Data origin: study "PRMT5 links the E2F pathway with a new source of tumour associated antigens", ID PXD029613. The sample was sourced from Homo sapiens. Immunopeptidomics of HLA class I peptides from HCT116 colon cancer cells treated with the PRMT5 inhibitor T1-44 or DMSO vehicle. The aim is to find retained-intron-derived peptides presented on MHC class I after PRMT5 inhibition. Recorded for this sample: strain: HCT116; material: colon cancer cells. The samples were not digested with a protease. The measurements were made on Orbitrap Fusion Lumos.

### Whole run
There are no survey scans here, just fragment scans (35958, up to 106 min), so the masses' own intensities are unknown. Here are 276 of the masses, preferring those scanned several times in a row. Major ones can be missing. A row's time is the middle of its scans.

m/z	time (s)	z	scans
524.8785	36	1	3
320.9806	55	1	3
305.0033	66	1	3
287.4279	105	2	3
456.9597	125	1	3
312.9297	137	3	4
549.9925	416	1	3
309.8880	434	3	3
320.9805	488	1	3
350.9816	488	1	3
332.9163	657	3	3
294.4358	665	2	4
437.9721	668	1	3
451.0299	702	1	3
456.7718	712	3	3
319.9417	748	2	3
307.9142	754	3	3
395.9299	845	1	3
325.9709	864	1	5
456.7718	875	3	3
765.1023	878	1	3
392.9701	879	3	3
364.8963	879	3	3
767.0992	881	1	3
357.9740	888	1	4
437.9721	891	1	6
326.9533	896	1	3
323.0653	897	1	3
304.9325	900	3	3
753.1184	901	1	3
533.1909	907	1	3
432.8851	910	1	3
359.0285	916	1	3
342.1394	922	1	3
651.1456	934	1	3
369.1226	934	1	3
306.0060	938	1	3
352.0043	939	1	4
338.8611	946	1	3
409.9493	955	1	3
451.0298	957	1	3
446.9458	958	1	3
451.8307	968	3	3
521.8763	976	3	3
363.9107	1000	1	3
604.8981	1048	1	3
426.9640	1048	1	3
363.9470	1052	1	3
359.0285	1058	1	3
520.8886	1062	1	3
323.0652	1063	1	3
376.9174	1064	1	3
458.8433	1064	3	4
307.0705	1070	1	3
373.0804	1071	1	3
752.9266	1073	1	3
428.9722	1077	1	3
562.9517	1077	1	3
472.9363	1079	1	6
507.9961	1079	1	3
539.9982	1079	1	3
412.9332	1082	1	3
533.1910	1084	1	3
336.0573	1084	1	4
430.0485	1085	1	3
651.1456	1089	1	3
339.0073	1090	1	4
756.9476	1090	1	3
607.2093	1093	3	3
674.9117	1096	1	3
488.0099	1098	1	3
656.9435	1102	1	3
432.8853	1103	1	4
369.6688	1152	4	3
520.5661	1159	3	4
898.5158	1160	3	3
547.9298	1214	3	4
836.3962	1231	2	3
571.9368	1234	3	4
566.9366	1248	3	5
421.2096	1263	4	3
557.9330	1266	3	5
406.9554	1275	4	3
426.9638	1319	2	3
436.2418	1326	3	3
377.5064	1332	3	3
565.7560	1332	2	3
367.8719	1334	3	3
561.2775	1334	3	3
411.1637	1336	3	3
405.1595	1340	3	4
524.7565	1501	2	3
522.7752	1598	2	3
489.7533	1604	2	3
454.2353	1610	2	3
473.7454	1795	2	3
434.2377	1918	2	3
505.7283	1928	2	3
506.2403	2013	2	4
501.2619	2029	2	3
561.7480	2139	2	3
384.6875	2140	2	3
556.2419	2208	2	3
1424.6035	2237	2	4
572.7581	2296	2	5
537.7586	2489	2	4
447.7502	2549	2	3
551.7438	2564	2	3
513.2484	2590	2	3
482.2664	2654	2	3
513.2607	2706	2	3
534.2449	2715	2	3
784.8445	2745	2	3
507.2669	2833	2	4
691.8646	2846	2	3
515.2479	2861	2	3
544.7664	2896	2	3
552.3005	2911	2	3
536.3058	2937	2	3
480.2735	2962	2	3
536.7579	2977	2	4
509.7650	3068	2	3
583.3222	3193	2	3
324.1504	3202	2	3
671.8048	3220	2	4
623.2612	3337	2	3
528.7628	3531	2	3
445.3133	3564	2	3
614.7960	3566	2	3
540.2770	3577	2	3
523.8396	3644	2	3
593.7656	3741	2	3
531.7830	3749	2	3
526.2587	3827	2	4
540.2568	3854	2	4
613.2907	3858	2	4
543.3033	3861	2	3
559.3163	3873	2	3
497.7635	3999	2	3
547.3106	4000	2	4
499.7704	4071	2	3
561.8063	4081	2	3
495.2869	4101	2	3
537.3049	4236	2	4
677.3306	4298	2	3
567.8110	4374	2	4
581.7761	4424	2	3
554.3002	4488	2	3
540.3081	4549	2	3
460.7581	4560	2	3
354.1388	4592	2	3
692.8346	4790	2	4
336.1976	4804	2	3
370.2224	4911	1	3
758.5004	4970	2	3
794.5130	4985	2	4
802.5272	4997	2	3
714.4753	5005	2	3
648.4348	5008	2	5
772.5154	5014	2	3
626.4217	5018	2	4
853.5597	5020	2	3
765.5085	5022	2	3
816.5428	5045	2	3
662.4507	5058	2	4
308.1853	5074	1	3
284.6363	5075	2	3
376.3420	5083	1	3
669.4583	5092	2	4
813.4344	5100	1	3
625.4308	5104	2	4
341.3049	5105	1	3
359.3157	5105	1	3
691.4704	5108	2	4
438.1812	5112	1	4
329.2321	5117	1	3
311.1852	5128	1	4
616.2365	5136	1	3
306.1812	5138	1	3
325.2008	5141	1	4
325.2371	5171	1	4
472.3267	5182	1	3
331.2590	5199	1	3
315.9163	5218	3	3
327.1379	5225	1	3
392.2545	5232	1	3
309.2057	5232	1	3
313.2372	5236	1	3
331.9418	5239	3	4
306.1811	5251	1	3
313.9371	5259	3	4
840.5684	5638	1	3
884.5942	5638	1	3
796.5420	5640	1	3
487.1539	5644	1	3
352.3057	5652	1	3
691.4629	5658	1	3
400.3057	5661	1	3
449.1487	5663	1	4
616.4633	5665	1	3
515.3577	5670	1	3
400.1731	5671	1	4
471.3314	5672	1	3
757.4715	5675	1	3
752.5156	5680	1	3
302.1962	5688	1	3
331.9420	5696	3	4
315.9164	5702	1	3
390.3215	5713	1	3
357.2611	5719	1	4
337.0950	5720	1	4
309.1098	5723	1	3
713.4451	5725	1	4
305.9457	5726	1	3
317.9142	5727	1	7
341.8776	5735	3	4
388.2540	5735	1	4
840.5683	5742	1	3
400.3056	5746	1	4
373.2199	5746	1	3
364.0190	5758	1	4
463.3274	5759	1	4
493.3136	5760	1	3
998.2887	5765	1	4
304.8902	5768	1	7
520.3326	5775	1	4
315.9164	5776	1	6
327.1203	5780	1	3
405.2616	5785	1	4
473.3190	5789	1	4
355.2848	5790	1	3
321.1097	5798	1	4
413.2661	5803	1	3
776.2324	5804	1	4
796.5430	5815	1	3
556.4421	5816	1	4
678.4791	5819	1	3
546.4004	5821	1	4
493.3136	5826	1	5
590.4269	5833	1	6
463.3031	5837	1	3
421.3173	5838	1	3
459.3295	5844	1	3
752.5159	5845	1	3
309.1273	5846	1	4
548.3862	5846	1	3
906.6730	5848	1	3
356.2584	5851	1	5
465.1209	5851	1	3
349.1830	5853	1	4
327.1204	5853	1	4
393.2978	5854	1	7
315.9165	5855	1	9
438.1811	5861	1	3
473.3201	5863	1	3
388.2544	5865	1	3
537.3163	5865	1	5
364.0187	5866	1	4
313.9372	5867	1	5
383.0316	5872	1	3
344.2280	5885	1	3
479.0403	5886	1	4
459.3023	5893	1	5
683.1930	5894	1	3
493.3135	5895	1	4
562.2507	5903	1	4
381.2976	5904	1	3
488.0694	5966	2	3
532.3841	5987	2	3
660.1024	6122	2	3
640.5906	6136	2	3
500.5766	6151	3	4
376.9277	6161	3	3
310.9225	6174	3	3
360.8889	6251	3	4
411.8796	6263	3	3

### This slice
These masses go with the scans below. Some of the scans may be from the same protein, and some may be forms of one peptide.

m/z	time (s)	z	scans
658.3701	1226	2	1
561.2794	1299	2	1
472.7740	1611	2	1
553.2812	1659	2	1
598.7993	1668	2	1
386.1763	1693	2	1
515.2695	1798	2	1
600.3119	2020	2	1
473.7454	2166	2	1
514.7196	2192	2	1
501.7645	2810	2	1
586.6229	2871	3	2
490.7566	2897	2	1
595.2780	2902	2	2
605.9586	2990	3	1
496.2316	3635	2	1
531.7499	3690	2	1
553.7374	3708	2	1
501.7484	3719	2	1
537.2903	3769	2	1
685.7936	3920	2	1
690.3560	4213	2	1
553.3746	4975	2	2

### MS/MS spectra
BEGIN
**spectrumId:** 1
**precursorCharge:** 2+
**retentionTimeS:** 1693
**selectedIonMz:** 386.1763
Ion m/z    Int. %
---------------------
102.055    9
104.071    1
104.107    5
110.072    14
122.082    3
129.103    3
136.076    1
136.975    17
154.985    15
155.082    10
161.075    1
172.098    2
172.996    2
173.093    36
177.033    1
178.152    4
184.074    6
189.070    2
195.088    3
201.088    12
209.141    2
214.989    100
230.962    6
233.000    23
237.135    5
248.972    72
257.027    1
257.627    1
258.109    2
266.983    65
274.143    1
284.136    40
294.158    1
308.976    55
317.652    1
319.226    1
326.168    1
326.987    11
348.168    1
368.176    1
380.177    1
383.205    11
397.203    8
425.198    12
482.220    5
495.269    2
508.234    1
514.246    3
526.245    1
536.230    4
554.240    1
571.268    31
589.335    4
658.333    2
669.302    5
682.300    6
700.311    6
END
Fragment assignments: 284.136 y3 +HGA | 383.205 y4 +V | 514.246 y5 +M | 257.627 y5^2 | 571.268 y6 +G | 700.311 y7 +E | 201.088 b2 +AE | 258.109 b3 +G | 682.300 b7 | 173.093 a2 | 294.158 internal VHG | 368.176 internal MVH | 425.198 internal GMVH | 102.055 immonium E | 110.072 immonium H
Best candidate: AEGMVHGA (0.99)
From: Laminin subunit beta-2 (LAMB2, P55268)

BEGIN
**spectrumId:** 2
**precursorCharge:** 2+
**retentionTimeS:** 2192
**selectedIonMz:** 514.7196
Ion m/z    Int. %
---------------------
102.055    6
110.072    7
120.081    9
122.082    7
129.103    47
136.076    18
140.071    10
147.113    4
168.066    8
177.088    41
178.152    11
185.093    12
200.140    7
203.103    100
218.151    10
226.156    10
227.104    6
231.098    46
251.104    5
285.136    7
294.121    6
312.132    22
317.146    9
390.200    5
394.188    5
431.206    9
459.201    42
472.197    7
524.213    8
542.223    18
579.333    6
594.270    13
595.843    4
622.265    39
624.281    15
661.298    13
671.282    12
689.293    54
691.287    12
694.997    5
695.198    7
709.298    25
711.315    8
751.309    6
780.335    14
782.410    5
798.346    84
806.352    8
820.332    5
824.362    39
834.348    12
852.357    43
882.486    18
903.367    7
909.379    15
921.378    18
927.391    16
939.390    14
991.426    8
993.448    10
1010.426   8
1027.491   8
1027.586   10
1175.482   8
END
Fragment assignments: 177.088 y2 +SA | 624.281 y5 +HFY | 711.315 y6 +S | 798.346 y7 +S | 927.391 y8 +E | 231.098 b2 +TE | 542.223 b5 +SSH | 689.293 b6 +F | 852.357 b7 +Y | 939.390 b8 +S | 780.335 y7-H2O | 909.379 y8-H2O | 524.213 b5-H2O | 671.282 b6-H2O | 834.348 b7-H2O | 921.378 b8-H2O | 203.103 a2 | 661.298 a6 | 824.362 a7 | 251.104 internal YS | 285.136 internal HF | 294.121 internal SSH-H2O | 312.132 internal SSH | 459.201 internal SSHF | 102.055 immonium E | 110.072 immonium H | 120.081 immonium F | 136.076 immonium Y
Best candidate: TESSHFYSA (0.99)
From: Dual specificity protein phosphatase 16 (DUSP16, Q9BY84)

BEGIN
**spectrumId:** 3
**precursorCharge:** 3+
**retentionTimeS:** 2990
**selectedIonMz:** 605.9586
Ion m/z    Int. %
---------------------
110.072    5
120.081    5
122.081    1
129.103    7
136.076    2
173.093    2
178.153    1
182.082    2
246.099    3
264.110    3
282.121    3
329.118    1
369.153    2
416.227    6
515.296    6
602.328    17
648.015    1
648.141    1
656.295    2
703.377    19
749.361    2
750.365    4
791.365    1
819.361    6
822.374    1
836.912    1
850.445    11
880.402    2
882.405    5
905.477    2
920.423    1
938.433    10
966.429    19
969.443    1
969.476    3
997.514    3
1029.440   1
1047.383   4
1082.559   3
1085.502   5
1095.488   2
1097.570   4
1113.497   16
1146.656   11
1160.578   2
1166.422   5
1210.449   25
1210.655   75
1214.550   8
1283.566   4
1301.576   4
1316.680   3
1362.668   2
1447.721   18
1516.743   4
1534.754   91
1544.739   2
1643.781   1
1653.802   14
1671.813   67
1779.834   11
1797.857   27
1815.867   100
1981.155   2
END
Fragment assignments: 173.093 y2 +PG | 416.227 y4 +SR | 515.296 y5 +V | 602.328 y6 +S | 703.377 y7 +T | 850.445 y8 +F | 997.514 y9 +F | 1160.578 y10 +Y | 1316.680 y11 +R | 1447.721 y12 +M | 1534.754 y13 +S | 1671.813 y14 +H | 282.121 b3 +GSH | 369.153 b4 +S | 656.295 b6 +MR | 819.361 b7 +Y | 966.429 b8 +F | 1113.497 b9 +F | 1214.550 b10 +T | 1301.576 b11 +S | 1643.781 b14 +VSR | 1516.743 y13-H2O | 1653.802 y14-H2O | 264.110 b3-H2O | 1095.488 b9-H2O | 1283.566 b11-H2O | 791.365 a7 | 938.433 a8 | 1085.502 a9 | 1815.867 p | 110.072 immonium H | 120.081 immonium F | 136.076 immonium Y
Best candidate: GSHSMRYFFTSVSRPG (0.99)
From: HLA class I histocompatibility antigen, A alpha chain (HLA-A, P04439)

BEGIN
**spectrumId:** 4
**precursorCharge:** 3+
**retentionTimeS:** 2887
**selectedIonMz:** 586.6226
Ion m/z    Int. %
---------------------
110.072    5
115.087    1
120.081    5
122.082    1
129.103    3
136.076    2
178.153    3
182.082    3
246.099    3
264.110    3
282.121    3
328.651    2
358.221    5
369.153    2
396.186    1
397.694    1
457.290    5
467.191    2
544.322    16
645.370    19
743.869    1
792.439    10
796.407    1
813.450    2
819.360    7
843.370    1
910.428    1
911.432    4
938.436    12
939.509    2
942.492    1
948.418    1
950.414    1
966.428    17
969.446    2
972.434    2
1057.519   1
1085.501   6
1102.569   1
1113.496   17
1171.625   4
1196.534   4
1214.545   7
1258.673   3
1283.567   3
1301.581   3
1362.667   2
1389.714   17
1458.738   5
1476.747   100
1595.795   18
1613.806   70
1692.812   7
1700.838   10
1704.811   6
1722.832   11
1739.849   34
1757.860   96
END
Relative to scan 3, this peptide measures about 58.01 Da lighter. Shared peaks include that scan's b3, b4, b7, b8, b9, b10 and b11. Shifted by that mass: scan 3's y2 to 115.087 (y1 here), y4 to 358.221 (y3 here), y5 to 457.290 (y4 here), y6 to 544.322 (y5 here), y7 to 645.370 (y6 here).
Fragment assignments: 115.087 y1 +P-[Amidated] | 358.221 y3 +SR | 457.290 y4 +V | 544.322 y5 +S | 645.370 y6 +T | 792.439 y7 +F | 939.509 y8 +F | 1102.569 y9 +Y | 1258.673 y10 +R | 1389.714 y11 +M | 1476.747 y12 +S | 1613.806 y13 +H | 1700.838 y14 +S | 282.121 b3 +GSH | 369.153 b4 +S | 328.651 b6^2 +MR | 819.360 b7 +Y | 966.428 b8 +F | 1113.496 b9 +F | 1214.545 b10 +T | 1301.581 b11 +S | 1458.738 y12-H2O | 1595.795 y13-H2O | 264.110 b3-H2O | 948.418 b8-H2O | 1196.534 b10-H2O | 1283.567 b11-H2O | 938.436 a8 | 1085.501 a9 | 1757.860 p | 110.072 immonium H | 120.081 immonium F | 136.076 immonium Y
Best candidate: GSHSMRYFFTSVSRP-[Amidated] (0.99)
From: HLA class I histocompatibility antigen, A alpha chain (HLA-A, P04439)

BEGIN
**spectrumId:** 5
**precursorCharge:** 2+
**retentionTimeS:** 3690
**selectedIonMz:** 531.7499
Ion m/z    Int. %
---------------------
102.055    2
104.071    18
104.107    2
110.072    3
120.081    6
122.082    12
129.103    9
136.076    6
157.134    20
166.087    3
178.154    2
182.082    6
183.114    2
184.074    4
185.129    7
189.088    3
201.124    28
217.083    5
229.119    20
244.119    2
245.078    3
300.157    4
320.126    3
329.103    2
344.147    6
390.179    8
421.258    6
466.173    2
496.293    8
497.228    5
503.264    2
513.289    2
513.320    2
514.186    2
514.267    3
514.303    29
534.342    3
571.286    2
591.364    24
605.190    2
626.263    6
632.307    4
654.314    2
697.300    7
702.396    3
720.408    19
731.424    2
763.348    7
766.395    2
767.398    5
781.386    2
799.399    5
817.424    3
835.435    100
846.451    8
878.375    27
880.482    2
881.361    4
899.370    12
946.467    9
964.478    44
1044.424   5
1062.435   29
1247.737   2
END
Fragment assignments: 182.082 y1 +Y | 390.179 y3 +HA | 503.264 y4 +I | 632.307 y5 +E | 763.348 y6 +M | 878.375 y7 +D | 185.129 b2 +AL | 300.157 b3 +D | 157.134 a2 | 102.055 immonium E | 110.072 immonium H | 136.076 immonium Y
Best candidate: ALDMEIHAY (0.99)
From: Prelamin-A/C (LMNA, P02545)
Likely also present: VEDEGLRVF, charge 2, m/z 532.27; its peaks: 166.087 y1 | 229.119 b2 | 344.147 b3 | 421.258 y3 | 534.342 y4 | 591.364 y5 | 720.408 y6 | 799.399 b7 | 835.435 y7 | 964.478 y8

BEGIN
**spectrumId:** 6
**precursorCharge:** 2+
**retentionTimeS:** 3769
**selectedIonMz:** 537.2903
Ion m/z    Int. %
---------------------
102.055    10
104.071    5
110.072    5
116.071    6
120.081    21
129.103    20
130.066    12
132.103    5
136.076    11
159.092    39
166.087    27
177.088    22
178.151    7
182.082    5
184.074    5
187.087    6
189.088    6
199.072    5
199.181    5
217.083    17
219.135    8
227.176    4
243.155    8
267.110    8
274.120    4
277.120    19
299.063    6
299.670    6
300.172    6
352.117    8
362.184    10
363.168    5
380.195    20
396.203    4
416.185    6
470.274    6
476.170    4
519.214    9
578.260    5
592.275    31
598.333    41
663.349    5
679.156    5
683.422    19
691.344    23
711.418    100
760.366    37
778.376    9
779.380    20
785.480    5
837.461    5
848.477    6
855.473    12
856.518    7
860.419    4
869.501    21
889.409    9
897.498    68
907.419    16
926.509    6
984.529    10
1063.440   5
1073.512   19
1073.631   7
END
Fragment assignments: 177.088 y2 +SA | 363.168 y3 +W | 470.274 b4 | 598.333 b5 +Q | 299.670 b5^2 | 711.418 b6 +L | 897.498 b7 +W | 984.529 b8 +S | 683.422 a6 | 869.501 a7 | 102.055 immonium E | 159.092 immonium W
Best candidate: REALQLWSA (0.98)
From: Ketosamine-3-kinase (FN3KRP, Q9HA64)

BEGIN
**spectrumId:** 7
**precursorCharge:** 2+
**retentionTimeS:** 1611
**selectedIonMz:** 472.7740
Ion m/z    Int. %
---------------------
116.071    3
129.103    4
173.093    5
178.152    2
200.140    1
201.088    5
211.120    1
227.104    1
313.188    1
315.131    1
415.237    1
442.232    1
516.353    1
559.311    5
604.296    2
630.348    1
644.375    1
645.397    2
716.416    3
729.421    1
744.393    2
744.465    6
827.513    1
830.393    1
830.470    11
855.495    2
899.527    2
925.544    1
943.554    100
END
Fragment assignments: 516.353 y5 | 645.397 y6 +E | 744.465 y7 +V | 201.088 b2 +AE | 855.495 b8 | 173.093 a2
Best candidate: AEVELKKGA (0.90)
From: Pyruvate kinase PKM (PKM, P14618)

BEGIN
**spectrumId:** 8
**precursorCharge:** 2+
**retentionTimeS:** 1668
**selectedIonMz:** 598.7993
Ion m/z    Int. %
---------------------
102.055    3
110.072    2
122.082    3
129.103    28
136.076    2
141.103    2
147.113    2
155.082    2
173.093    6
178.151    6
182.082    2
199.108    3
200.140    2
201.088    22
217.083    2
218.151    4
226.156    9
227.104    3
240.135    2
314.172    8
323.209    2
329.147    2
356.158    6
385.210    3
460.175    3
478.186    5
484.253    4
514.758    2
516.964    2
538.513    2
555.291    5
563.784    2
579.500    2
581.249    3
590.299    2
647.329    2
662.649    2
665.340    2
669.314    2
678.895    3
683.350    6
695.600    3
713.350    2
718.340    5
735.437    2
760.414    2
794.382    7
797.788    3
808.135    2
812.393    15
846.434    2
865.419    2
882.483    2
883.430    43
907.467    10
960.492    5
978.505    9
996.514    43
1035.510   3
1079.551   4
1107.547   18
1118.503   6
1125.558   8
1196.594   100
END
Fragment assignments: 356.158 y3 +HEA | 484.253 y4 +K | 555.291 y5 +A | 683.350 y6 +Q | 812.393 y7 +E | 883.430 y8 +A | 996.514 y9 +I | 1125.558 y10 +E | 201.088 b2 +AE | 314.172 b3 +I | 385.210 b4 +A | 713.350 b7 +EQA | 978.505 b9 +KH | 1107.547 b10 +E | 665.340 y6-H2O | 794.382 y7-H2O | 865.419 y8-H2O | 960.492 b9-H2O | 173.093 a2 | 1079.551 a10 | 1196.594 p | 200.140 internal AK | 329.147 internal AEQ | 102.055 immonium E | 110.072 immonium H
Best candidate: AEIAEQAKHEA (0.99)
From: Helicase SRCAP (SRCAP, Q6ZRS2)

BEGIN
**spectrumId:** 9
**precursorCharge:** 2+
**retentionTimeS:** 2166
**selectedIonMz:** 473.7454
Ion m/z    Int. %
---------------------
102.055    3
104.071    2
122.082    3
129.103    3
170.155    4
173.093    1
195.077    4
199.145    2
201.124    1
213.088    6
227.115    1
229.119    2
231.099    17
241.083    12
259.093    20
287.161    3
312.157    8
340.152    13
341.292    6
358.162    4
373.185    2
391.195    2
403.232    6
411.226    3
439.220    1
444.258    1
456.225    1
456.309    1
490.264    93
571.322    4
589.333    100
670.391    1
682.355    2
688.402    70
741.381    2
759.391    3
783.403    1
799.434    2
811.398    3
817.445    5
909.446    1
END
Fragment assignments: 403.232 y3 +REV | 490.264 y4 +S | 589.333 y5 +V | 688.402 y6 +V | 817.445 y7 +E | 259.093 b2 +EE | 358.162 b3 +V | 229.119 y2-H2O | 571.322 y5-H2O | 670.391 y6-H2O | 799.434 y7-H2O | 241.083 b2-H2O | 340.152 b3-H2O | 439.220 b4-H2O | 682.355 b6-H2O | 811.398 b7-H2O | 102.055 a1 | 231.099 a2 | 199.145 internal VV | 373.185 internal SRE
Best candidate: EEVVSREV (0.99)
From: Prelamin-A/C (LMNA, P02545)

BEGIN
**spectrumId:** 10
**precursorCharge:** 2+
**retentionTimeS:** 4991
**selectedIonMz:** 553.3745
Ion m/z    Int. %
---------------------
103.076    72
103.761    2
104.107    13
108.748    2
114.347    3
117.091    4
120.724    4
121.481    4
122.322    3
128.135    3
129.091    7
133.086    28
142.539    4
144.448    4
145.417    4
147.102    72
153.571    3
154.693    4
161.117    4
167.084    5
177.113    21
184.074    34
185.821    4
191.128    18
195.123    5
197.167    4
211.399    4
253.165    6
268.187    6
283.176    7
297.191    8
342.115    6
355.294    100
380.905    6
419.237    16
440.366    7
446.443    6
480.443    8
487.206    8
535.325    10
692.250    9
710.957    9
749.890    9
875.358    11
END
Fragment assignments: no assignments
Best candidate: unidentified

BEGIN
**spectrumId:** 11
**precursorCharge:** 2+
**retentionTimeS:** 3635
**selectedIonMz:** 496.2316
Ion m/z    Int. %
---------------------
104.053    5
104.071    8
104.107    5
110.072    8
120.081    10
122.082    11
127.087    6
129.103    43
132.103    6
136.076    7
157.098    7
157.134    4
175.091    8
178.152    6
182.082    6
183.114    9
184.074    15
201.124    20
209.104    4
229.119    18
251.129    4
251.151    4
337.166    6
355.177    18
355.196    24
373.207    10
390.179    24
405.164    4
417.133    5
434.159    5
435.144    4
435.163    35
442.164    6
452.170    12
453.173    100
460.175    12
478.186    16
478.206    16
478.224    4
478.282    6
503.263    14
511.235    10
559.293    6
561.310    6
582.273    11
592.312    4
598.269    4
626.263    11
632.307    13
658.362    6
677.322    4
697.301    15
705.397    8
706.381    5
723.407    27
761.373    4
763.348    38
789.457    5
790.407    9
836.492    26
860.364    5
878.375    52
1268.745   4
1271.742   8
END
Against scan 5, the neutral mass is about 71.04 Da lighter. The peaks in common include that scan's y1, y3, y4, y5, y6 and y7. Moved by the same mass: that scan's b3 to 229.119 (b2 here).
Fragment assignments: 182.082 y1 +Y | 390.179 y3 +HA | 503.263 y4 +I | 632.307 y5 +E | 763.348 y6 +M | 878.375 y7 +D | 229.119 b2 +LD | 860.364 y7-H2O | 201.124 a2 | 511.235 internal MEIH | 104.053 immonium M | 110.072 immonium H | 136.076 immonium Y
Best candidate: LDMEIHAY (0.99)
From: Prelamin-A/C (LMNA, P02545)

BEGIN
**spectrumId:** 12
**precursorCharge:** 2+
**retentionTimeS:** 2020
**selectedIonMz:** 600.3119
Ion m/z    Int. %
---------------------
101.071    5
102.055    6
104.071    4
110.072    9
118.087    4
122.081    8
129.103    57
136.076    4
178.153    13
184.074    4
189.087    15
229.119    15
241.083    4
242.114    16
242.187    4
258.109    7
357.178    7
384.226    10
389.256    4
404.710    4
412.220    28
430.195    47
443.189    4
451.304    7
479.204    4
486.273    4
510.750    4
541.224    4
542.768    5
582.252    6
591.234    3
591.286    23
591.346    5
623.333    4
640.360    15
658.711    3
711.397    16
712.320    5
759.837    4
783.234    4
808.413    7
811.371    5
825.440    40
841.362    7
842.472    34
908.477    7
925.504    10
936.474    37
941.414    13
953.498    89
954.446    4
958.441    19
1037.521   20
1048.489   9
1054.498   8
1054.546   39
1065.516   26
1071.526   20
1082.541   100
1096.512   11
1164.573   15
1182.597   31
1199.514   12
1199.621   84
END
Fragment assignments: 118.087 y1 +V | 811.371 y7 | 958.441 y8 +F | 1071.526 y9 +L | 242.187 b2 +KL | 389.256 b3 +F | 640.360 b5 +NH | 711.397 b6 +A | 825.440 b7 +N | 953.498 b8 +Q | 1082.541 b9 +E | 229.119 y2-H2O | 357.178 y3-H2O | 941.414 y8-NH3 | 1054.498 y9-NH3 | 486.273 b4-NH3 | 623.333 b5-NH3 | 808.413 b7-NH3 | 404.710 b7-NH3^2 | 936.474 b8-NH3 | 1065.516 b9-NH3 | 925.504 a8 | 1054.546 a9 | 1199.621 p | 258.109 internal QE | 443.189 internal ANQE | 101.071 immonium Q | 102.055 immonium E | 110.072 immonium H
Best candidate: KLFNHANQEV (0.99)
From: Plakophilin-3 (PKP3, Q9Y446)

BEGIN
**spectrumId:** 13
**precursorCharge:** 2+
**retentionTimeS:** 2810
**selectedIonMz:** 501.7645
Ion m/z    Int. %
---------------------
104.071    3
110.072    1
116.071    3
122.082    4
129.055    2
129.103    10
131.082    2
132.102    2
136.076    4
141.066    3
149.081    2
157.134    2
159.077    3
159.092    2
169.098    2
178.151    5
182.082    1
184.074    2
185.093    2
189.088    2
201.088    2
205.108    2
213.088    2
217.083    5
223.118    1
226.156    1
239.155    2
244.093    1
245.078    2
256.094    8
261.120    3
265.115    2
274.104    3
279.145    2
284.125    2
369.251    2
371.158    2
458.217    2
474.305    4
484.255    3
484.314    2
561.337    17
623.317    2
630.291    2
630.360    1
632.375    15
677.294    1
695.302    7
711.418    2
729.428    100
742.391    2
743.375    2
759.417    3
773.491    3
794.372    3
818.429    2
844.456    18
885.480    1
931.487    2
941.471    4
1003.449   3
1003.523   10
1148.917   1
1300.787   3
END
Fragment assignments: 474.305 y4 | 561.337 y5 +S | 632.375 y6 +A | 729.428 y7 +P | 844.456 y8 +D | 931.487 y9 +S | 159.077 b2 +AS | 274.104 b3 +D | 371.158 b4 +P | 711.418 y7-H2O | 141.066 b2-H2O | 256.094 b3-H2O | 131.082 a2 | 169.098 internal PA | 185.093 internal DP-CO | 213.088 internal DP | 284.125 internal DPA
Best candidate: ASDPASSLRV (0.99)
From: RalBP1-associated Eps domain-containing protein 1 (REPS1, Q96D71)

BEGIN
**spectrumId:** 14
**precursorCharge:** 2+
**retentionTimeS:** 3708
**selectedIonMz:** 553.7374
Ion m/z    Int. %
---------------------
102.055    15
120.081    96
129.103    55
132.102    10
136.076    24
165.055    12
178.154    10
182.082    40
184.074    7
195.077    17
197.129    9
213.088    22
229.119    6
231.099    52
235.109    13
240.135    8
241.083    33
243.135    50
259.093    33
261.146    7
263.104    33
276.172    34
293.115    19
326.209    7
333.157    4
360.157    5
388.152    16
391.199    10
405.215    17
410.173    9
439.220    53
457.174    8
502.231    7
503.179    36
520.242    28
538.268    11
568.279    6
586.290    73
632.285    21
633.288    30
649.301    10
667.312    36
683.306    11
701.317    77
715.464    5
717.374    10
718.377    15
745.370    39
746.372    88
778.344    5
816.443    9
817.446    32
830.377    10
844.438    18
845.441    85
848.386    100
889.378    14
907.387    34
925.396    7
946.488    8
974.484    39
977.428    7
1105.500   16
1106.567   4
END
Fragment assignments: 182.082 y1 +Y | 439.220 y3 +KE | 586.290 y4 +F | 701.317 y5 +D | 848.386 y6 +F | 977.428 y7 +E | 259.093 b2 +EE | 925.396 b7 | 293.115 y2-H2O | 568.279 y4-H2O | 683.306 y5-H2O | 830.377 y6-H2O | 241.083 b2-H2O | 388.152 b3-H2O | 503.179 b4-H2O | 778.344 b6-H2O | 907.387 b7-H2O | 102.055 a1 | 231.099 a2 | 235.109 internal FD-CO | 263.104 internal FD | 276.172 internal FK | 391.199 internal DFK | 405.215 internal FKE | 410.173 internal FDF | 520.242 internal DFKE | 538.268 internal FDFK | 120.081 immonium F | 136.076 immonium Y
Best candidate: EEFDFKEY (0.99)
From: Terminal uridylyltransferase 4 (TUT4, Q5TAX3)

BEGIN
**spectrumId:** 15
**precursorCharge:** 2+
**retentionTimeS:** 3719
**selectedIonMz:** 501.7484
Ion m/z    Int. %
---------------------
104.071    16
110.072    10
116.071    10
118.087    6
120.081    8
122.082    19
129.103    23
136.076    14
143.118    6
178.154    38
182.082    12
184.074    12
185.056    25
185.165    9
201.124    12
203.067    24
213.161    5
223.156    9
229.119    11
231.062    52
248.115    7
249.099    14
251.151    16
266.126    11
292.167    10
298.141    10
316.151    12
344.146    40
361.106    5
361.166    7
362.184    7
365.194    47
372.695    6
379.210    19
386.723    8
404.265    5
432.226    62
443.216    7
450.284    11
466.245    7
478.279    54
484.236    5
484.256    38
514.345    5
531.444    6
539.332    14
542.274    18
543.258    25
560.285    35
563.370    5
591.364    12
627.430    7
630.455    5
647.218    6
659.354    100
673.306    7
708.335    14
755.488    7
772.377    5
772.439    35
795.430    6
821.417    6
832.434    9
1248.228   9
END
Fragment assignments: 182.082 y1 +Y | 432.226 y3 +HI | 560.285 y4 +Q | 659.354 y5 +V | 772.439 y6 +I | 386.723 y6^2 | 231.062 b2 +DD | 344.146 b3 +I | 443.216 b4 +V | 708.335 b6 +QH | 821.417 b7 +I | 542.274 y4-H2O | 543.258 y4-NH3 | 203.067 a2 | 316.151 a3 | 185.165 internal IV-CO | 201.124 internal DI-CO | 213.161 internal IV | 223.156 internal HI-CO | 229.119 internal DI | 251.151 internal HI | 266.126 internal QH | 365.194 internal VQH | 379.210 internal QHI | 478.279 internal IVQH | 110.072 immonium H | 136.076 immonium Y
Best candidate: DDIVQHIY (0.99)
From: Sperm-associated antigen 5 (SPAG5, Q96R06)

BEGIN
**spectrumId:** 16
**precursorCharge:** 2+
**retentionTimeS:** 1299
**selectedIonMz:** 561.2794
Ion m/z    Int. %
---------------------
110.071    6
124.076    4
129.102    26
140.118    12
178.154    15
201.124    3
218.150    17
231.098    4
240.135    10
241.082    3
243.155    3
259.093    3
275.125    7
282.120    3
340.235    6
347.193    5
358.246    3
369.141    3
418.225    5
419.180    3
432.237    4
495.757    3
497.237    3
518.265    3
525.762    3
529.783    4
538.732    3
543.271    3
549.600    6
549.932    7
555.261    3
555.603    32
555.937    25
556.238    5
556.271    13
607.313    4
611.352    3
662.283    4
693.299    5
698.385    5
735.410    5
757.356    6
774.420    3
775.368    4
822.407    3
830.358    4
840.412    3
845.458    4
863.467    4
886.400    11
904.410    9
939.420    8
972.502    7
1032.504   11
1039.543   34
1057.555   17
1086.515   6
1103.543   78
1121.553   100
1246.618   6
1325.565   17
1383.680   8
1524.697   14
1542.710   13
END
Fragment assignments: 218.150 y2 +KA | 347.193 y3 +E | 607.313 y5 +M[Oxidation]I | 735.410 y6 +K | 863.467 y7 +Q | 432.237 y7^2 | 259.093 b2 +EE | 662.283 b5 +QKM[Oxidation] | 775.368 b6 +I | 904.410 b7 +E | 1032.504 b8 +K | 201.124 y2-NH3 | 845.458 y7-H2O | 241.082 b2-H2O | 369.141 b3-H2O | 497.237 b4-H2O | 757.356 b6-H2O | 840.412 b7-CH4SO | 886.400 b7-H2O | 231.098 a2 | 1121.553 p
Best candidate: EEQKM[Oxidation]IEKA (0.99)
From: Mitochondrial import inner membrane translocase subunit Tim22 (TIMM22, Q9Y584)

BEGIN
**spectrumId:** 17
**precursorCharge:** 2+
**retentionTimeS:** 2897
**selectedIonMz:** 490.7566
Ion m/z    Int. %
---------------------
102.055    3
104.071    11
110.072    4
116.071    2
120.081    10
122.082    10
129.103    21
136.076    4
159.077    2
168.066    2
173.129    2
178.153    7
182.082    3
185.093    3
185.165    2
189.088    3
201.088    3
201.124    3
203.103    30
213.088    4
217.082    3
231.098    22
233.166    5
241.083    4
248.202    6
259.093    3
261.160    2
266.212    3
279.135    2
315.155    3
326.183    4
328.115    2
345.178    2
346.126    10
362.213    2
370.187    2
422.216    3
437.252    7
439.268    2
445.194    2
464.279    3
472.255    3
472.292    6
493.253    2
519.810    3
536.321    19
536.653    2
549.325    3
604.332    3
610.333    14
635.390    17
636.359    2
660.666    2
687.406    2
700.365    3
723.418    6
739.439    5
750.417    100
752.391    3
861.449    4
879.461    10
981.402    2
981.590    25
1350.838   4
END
Fragment assignments: 182.082 y1 +Y | 437.252 y3 +RV | 536.321 y4 +V | 635.390 y5 +V | 750.417 y6 +D | 879.461 y7 +E | 231.098 b2 +TE | 346.126 b3 +D | 445.194 b4 +V | 700.365 b6 +VR | 861.449 y7-H2O | 213.088 b2-H2O | 328.115 b3-H2O | 203.103 a2 | 102.055 immonium E | 136.076 immonium Y
Best candidate: TEDVVRVY (0.99)
From: Phosphoacetylglucosamine mutase (PGM3, O95394)

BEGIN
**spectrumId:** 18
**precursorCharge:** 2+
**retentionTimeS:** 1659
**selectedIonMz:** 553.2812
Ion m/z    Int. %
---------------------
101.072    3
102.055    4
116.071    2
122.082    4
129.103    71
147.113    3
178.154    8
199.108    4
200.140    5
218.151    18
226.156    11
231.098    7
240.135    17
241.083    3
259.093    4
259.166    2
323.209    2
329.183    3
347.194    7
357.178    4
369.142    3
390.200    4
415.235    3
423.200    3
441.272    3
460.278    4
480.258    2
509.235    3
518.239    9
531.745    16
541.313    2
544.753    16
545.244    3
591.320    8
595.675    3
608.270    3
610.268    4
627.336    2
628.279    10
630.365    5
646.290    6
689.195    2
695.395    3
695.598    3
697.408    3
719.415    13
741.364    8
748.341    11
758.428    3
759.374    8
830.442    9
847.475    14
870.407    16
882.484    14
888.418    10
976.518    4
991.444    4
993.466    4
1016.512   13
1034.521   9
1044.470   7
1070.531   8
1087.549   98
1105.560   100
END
Against scan 16, the neutral mass is about 16.00 Da lighter. Recurring here: scan 16's b2, y2 and y3. Shifted by that mass: that scan's b5 to 646.290, b6 to 759.374, b7 to 888.418, b8 to 1016.512, y5 to 591.320.
Fragment assignments: 218.151 y2 +KA | 347.194 y3 +E | 460.278 y4 +I | 591.320 y5 +M | 719.415 y6 +K | 847.475 y7 +Q | 976.518 y8 +E | 259.093 b2 +EE | 646.290 b5 +QKM | 759.374 b6 +I | 888.418 b7 +E | 1016.512 b8 +K | 200.140 y2-H2O | 329.183 y3-H2O | 830.442 y7-NH3 | 415.235 y7-H2O^2 | 241.083 b2-H2O | 369.142 b3-H2O | 628.279 b5-H2O | 741.364 b6-H2O | 870.407 b7-H2O | 102.055 a1 | 231.098 a2 | 1105.560 p | 101.072 immonium Q
Best candidate: EEQKMIEKA (0.99)
From: Mitochondrial import inner membrane translocase subunit Tim22 (TIMM22, Q9Y584)

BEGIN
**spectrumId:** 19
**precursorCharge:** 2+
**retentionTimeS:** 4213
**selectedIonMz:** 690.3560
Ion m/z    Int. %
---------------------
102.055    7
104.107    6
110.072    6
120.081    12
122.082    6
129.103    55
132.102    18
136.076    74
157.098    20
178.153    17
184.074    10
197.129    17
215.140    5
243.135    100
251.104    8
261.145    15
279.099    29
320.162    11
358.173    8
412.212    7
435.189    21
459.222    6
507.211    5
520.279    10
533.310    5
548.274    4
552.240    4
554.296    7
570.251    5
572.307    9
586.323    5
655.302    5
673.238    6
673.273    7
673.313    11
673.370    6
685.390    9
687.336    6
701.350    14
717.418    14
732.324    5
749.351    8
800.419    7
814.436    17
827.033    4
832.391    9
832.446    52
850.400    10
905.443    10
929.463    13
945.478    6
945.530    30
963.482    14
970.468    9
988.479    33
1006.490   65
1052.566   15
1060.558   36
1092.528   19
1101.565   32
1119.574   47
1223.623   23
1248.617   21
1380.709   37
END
Fragment assignments: 132.102 y1 +L | 261.145 y2 +E | 717.418 y6 | 832.446 y7 +D | 945.530 y8 +I | 1060.558 y9 +D | 1223.623 y10 +Y | 157.098 b2 +GV | 320.162 b3 +Y | 435.189 b4 +D | 548.274 b5 +I | 905.443 b8 +DNK | 1006.490 b9 +T | 1119.574 b10 +I | 1248.617 b11 +E | 243.135 y2-H2O | 814.436 y7-H2O | 988.479 b9-H2O | 1101.565 b10-H2O | 129.103 a2 | 520.279 a5 | 197.129 internal TI-H2O | 215.140 internal TI | 251.104 internal YD-CO | 279.099 internal YD | 358.173 internal DNK | 459.222 internal DNKT | 507.211 internal YDID | 102.055 immonium E | 136.076 immonium Y
Best candidate: GVYDIDNKTIEL (0.99)
From: Copine-3 (CPNE3, O75131)

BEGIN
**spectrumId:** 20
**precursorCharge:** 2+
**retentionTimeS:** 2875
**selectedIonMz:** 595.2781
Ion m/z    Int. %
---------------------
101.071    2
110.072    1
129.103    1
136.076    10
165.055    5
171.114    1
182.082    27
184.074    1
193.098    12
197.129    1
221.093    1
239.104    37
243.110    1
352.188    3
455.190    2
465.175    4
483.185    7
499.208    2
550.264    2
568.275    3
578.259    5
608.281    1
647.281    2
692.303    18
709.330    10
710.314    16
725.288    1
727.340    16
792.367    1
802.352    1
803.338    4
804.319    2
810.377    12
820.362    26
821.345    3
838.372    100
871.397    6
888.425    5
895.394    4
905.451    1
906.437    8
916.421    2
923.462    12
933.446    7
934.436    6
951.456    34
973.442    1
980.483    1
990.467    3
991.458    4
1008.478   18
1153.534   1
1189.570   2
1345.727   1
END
Fragment assignments: 182.082 y1 +Y | 239.104 y2 +G | 352.188 y3 +I | 483.185 b4 | 710.314 b6 +IN | 838.372 b7 +Q | 951.456 b8 +I | 1008.478 b9 +G | 221.093 y2-H2O | 465.175 b4-H2O | 578.259 b5-H2O | 692.303 b6-H2O | 820.362 b7-H2O | 821.345 b7-NH3 | 933.446 b8-H2O | 934.436 b8-NH3 | 990.467 b9-H2O | 991.458 b9-NH3 | 455.190 a4 | 810.377 a7 | 923.462 a8 | 980.483 a9 | 171.114 internal IG | 243.110 internal NQ | 101.071 immonium Q | 110.072 immonium H | 136.076 immonium Y
Best candidate: ETDHINQIGY (0.99)
From: Mediator of RNA polymerase II transcription subunit 23 (MED23, Q9ULK4)

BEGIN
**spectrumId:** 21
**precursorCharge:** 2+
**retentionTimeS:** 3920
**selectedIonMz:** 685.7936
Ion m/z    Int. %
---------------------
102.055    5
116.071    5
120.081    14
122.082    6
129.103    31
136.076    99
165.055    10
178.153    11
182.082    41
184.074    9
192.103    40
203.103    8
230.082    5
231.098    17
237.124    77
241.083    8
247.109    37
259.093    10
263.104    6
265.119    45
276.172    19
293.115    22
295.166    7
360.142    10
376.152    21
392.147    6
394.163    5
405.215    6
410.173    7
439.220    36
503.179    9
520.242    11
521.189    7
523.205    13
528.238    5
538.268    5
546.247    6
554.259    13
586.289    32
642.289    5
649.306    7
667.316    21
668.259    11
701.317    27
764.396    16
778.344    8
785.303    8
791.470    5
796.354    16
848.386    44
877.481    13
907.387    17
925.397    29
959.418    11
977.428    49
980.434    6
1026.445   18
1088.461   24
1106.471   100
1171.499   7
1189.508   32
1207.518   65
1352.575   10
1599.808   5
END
Against scan 14, this peptide measures about 264.11 Da heavier. Shared peaks include that scan's y1, y3, y4, y5, y6 and y7. Moved by the same mass: scan 14's b2 to 523.205 (b4 here), b7 to 1189.508 (b9 here).
Fragment assignments: 182.082 y1 +Y | 439.220 y3 +KE | 586.289 y4 +F | 701.317 y5 +D | 848.386 y6 +F | 977.428 y7 +E | 1106.471 y8 +E | 1207.518 y9 +T | 265.119 b2 +YT | 394.163 b3 +E | 523.205 b4 +E | 785.303 b6 +FD | 1189.508 b9 +FKE | 293.115 y2-H2O | 959.418 y7-H2O | 1088.461 y8-H2O | 247.109 b2-H2O | 376.152 b3-H2O | 1171.499 b9-H2O | 237.124 a2 | 203.103 internal TE-CO | 231.098 internal TE | 241.083 internal EE-H2O | 259.093 internal EE | 263.104 internal FD | 276.172 internal FK | 360.142 internal TEE | 392.147 internal EFD | 405.215 internal FKE | 410.173 internal FDF | 520.242 internal DFKE | 521.189 internal EEFD | 538.268 internal FDFK | 102.055 immonium E | 120.081 immonium F | 136.076 immonium Y
Best candidate: YTEEFDFKEY (0.99)
From: Terminal uridylyltransferase 4 (TUT4, Q5TAX3)

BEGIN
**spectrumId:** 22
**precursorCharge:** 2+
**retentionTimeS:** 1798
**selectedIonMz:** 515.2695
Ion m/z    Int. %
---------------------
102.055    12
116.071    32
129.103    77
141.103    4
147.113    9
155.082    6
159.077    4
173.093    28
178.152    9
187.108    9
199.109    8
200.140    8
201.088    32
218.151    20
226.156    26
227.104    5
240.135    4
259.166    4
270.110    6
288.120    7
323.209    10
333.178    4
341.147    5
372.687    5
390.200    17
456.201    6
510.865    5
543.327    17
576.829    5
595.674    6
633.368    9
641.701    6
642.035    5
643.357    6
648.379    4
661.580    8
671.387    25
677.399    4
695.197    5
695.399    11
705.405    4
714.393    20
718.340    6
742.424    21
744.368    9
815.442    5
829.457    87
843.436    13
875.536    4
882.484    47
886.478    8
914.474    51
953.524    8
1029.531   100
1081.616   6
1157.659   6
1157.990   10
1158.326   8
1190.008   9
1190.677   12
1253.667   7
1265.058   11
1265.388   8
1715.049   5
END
Fragment assignments: 116.071 y1 +P | 187.108 y2 +A | 543.327 y5 +TRV | 671.387 y6 +Q | 742.424 y7 +A | 829.457 y8 +S | 201.088 b2 +AE | 288.120 b3 +S | 744.368 b7 | 372.687 b7^2 | 843.436 b8 +V | 914.474 b9 +A | 270.110 b3-H2O | 341.147 b4-H2O | 173.093 a2 | 815.442 a8 | 886.478 a9 | 1029.531 p | 102.055 immonium E
Best candidate: AESAQTRVAP (0.99)
From: A-kinase anchor protein 8 (AKAP8, O43823)

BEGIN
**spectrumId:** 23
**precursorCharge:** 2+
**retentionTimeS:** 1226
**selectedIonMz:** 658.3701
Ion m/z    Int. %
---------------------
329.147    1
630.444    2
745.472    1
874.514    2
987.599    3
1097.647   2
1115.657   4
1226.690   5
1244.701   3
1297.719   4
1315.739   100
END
Fragment assignments: 630.444 y5 | 745.472 y6 +D | 874.514 y7 +E | 987.599 y8 +L | 1115.657 y9 +Q | 1244.701 y10 +E | 329.147 b3 +AEQ | 1226.690 b10 | 1097.647 y9-H2O | 1315.739 p
Best candidate: AEQLEDKKRKA (0.99)
From: Phosphoacetylglucosamine mutase (PGM3, O95394)

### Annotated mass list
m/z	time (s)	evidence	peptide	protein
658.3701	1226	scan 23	AEQLEDKKRKA	PGM3
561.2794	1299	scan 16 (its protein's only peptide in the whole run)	EEQKM[Oxidation]IEKA	TIMM22 (rests on one peptide)
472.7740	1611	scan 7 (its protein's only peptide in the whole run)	AEVELKKGA	PKM (rests on one peptide)
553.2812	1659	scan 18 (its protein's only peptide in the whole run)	EEQKMIEKA	TIMM22 (rests on one peptide)
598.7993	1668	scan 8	AEIAEQAKHEA	SRCAP
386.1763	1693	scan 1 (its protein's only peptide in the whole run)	AEGMVHGA	LAMB2 (rests on one peptide)
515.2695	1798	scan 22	AESAQTRVAP	AKAP8
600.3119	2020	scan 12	KLFNHANQEV	PKP3
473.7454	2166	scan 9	EEVVSREV	LMNA
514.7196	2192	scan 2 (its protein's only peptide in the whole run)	TESSHFYSA	DUSP16 (rests on one peptide)
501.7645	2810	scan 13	ASDPASSLRV	REPS1
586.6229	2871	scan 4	GSHSMRYFFTSVSRP-[Amidated]	HLA-A
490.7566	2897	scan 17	TEDVVRVY	PGM3
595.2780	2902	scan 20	ETDHINQIGY	MED23
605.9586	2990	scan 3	GSHSMRYFFTSVSRPG	HLA-A
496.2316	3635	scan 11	LDMEIHAY	LMNA
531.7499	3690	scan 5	ALDMEIHAY	LMNA
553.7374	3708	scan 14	EEFDFKEY	TUT4
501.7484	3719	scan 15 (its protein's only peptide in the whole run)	DDIVQHIY	SPAG5 (rests on one peptide)
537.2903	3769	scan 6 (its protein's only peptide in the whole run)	REALQLWSA	FN3KRP (rests on one peptide)
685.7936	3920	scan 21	YTEEFDFKEY	TUT4
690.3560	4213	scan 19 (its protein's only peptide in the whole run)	GVYDIDNKTIEL	CPNE3 (rests on one peptide)
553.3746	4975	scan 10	unknown	-

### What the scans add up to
- Scans 3 and 4: 2 peptides of HLA class I histocompatibility antigen, A alpha chain (HLA-A, P04439). These scans cover residues 25-40 of its 365 residues.
- Scans 5, 9 and 11: 3 peptides of Prelamin-A/C (LMNA, P02545). These scans cover residues 67-74 and 368-376 of its 664 residues.
- Scans 14 and 21: 2 peptides of Terminal uridylyltransferase 4 (TUT4, Q5TAX3). These scans cover residues 1196-1205 of its 1644 residues.
- Scans 17 and 23: 2 peptides of Phosphoacetylglucosamine mutase (PGM3, O95394). These scans cover residues 391-401 and 500-507 of its 542 residues.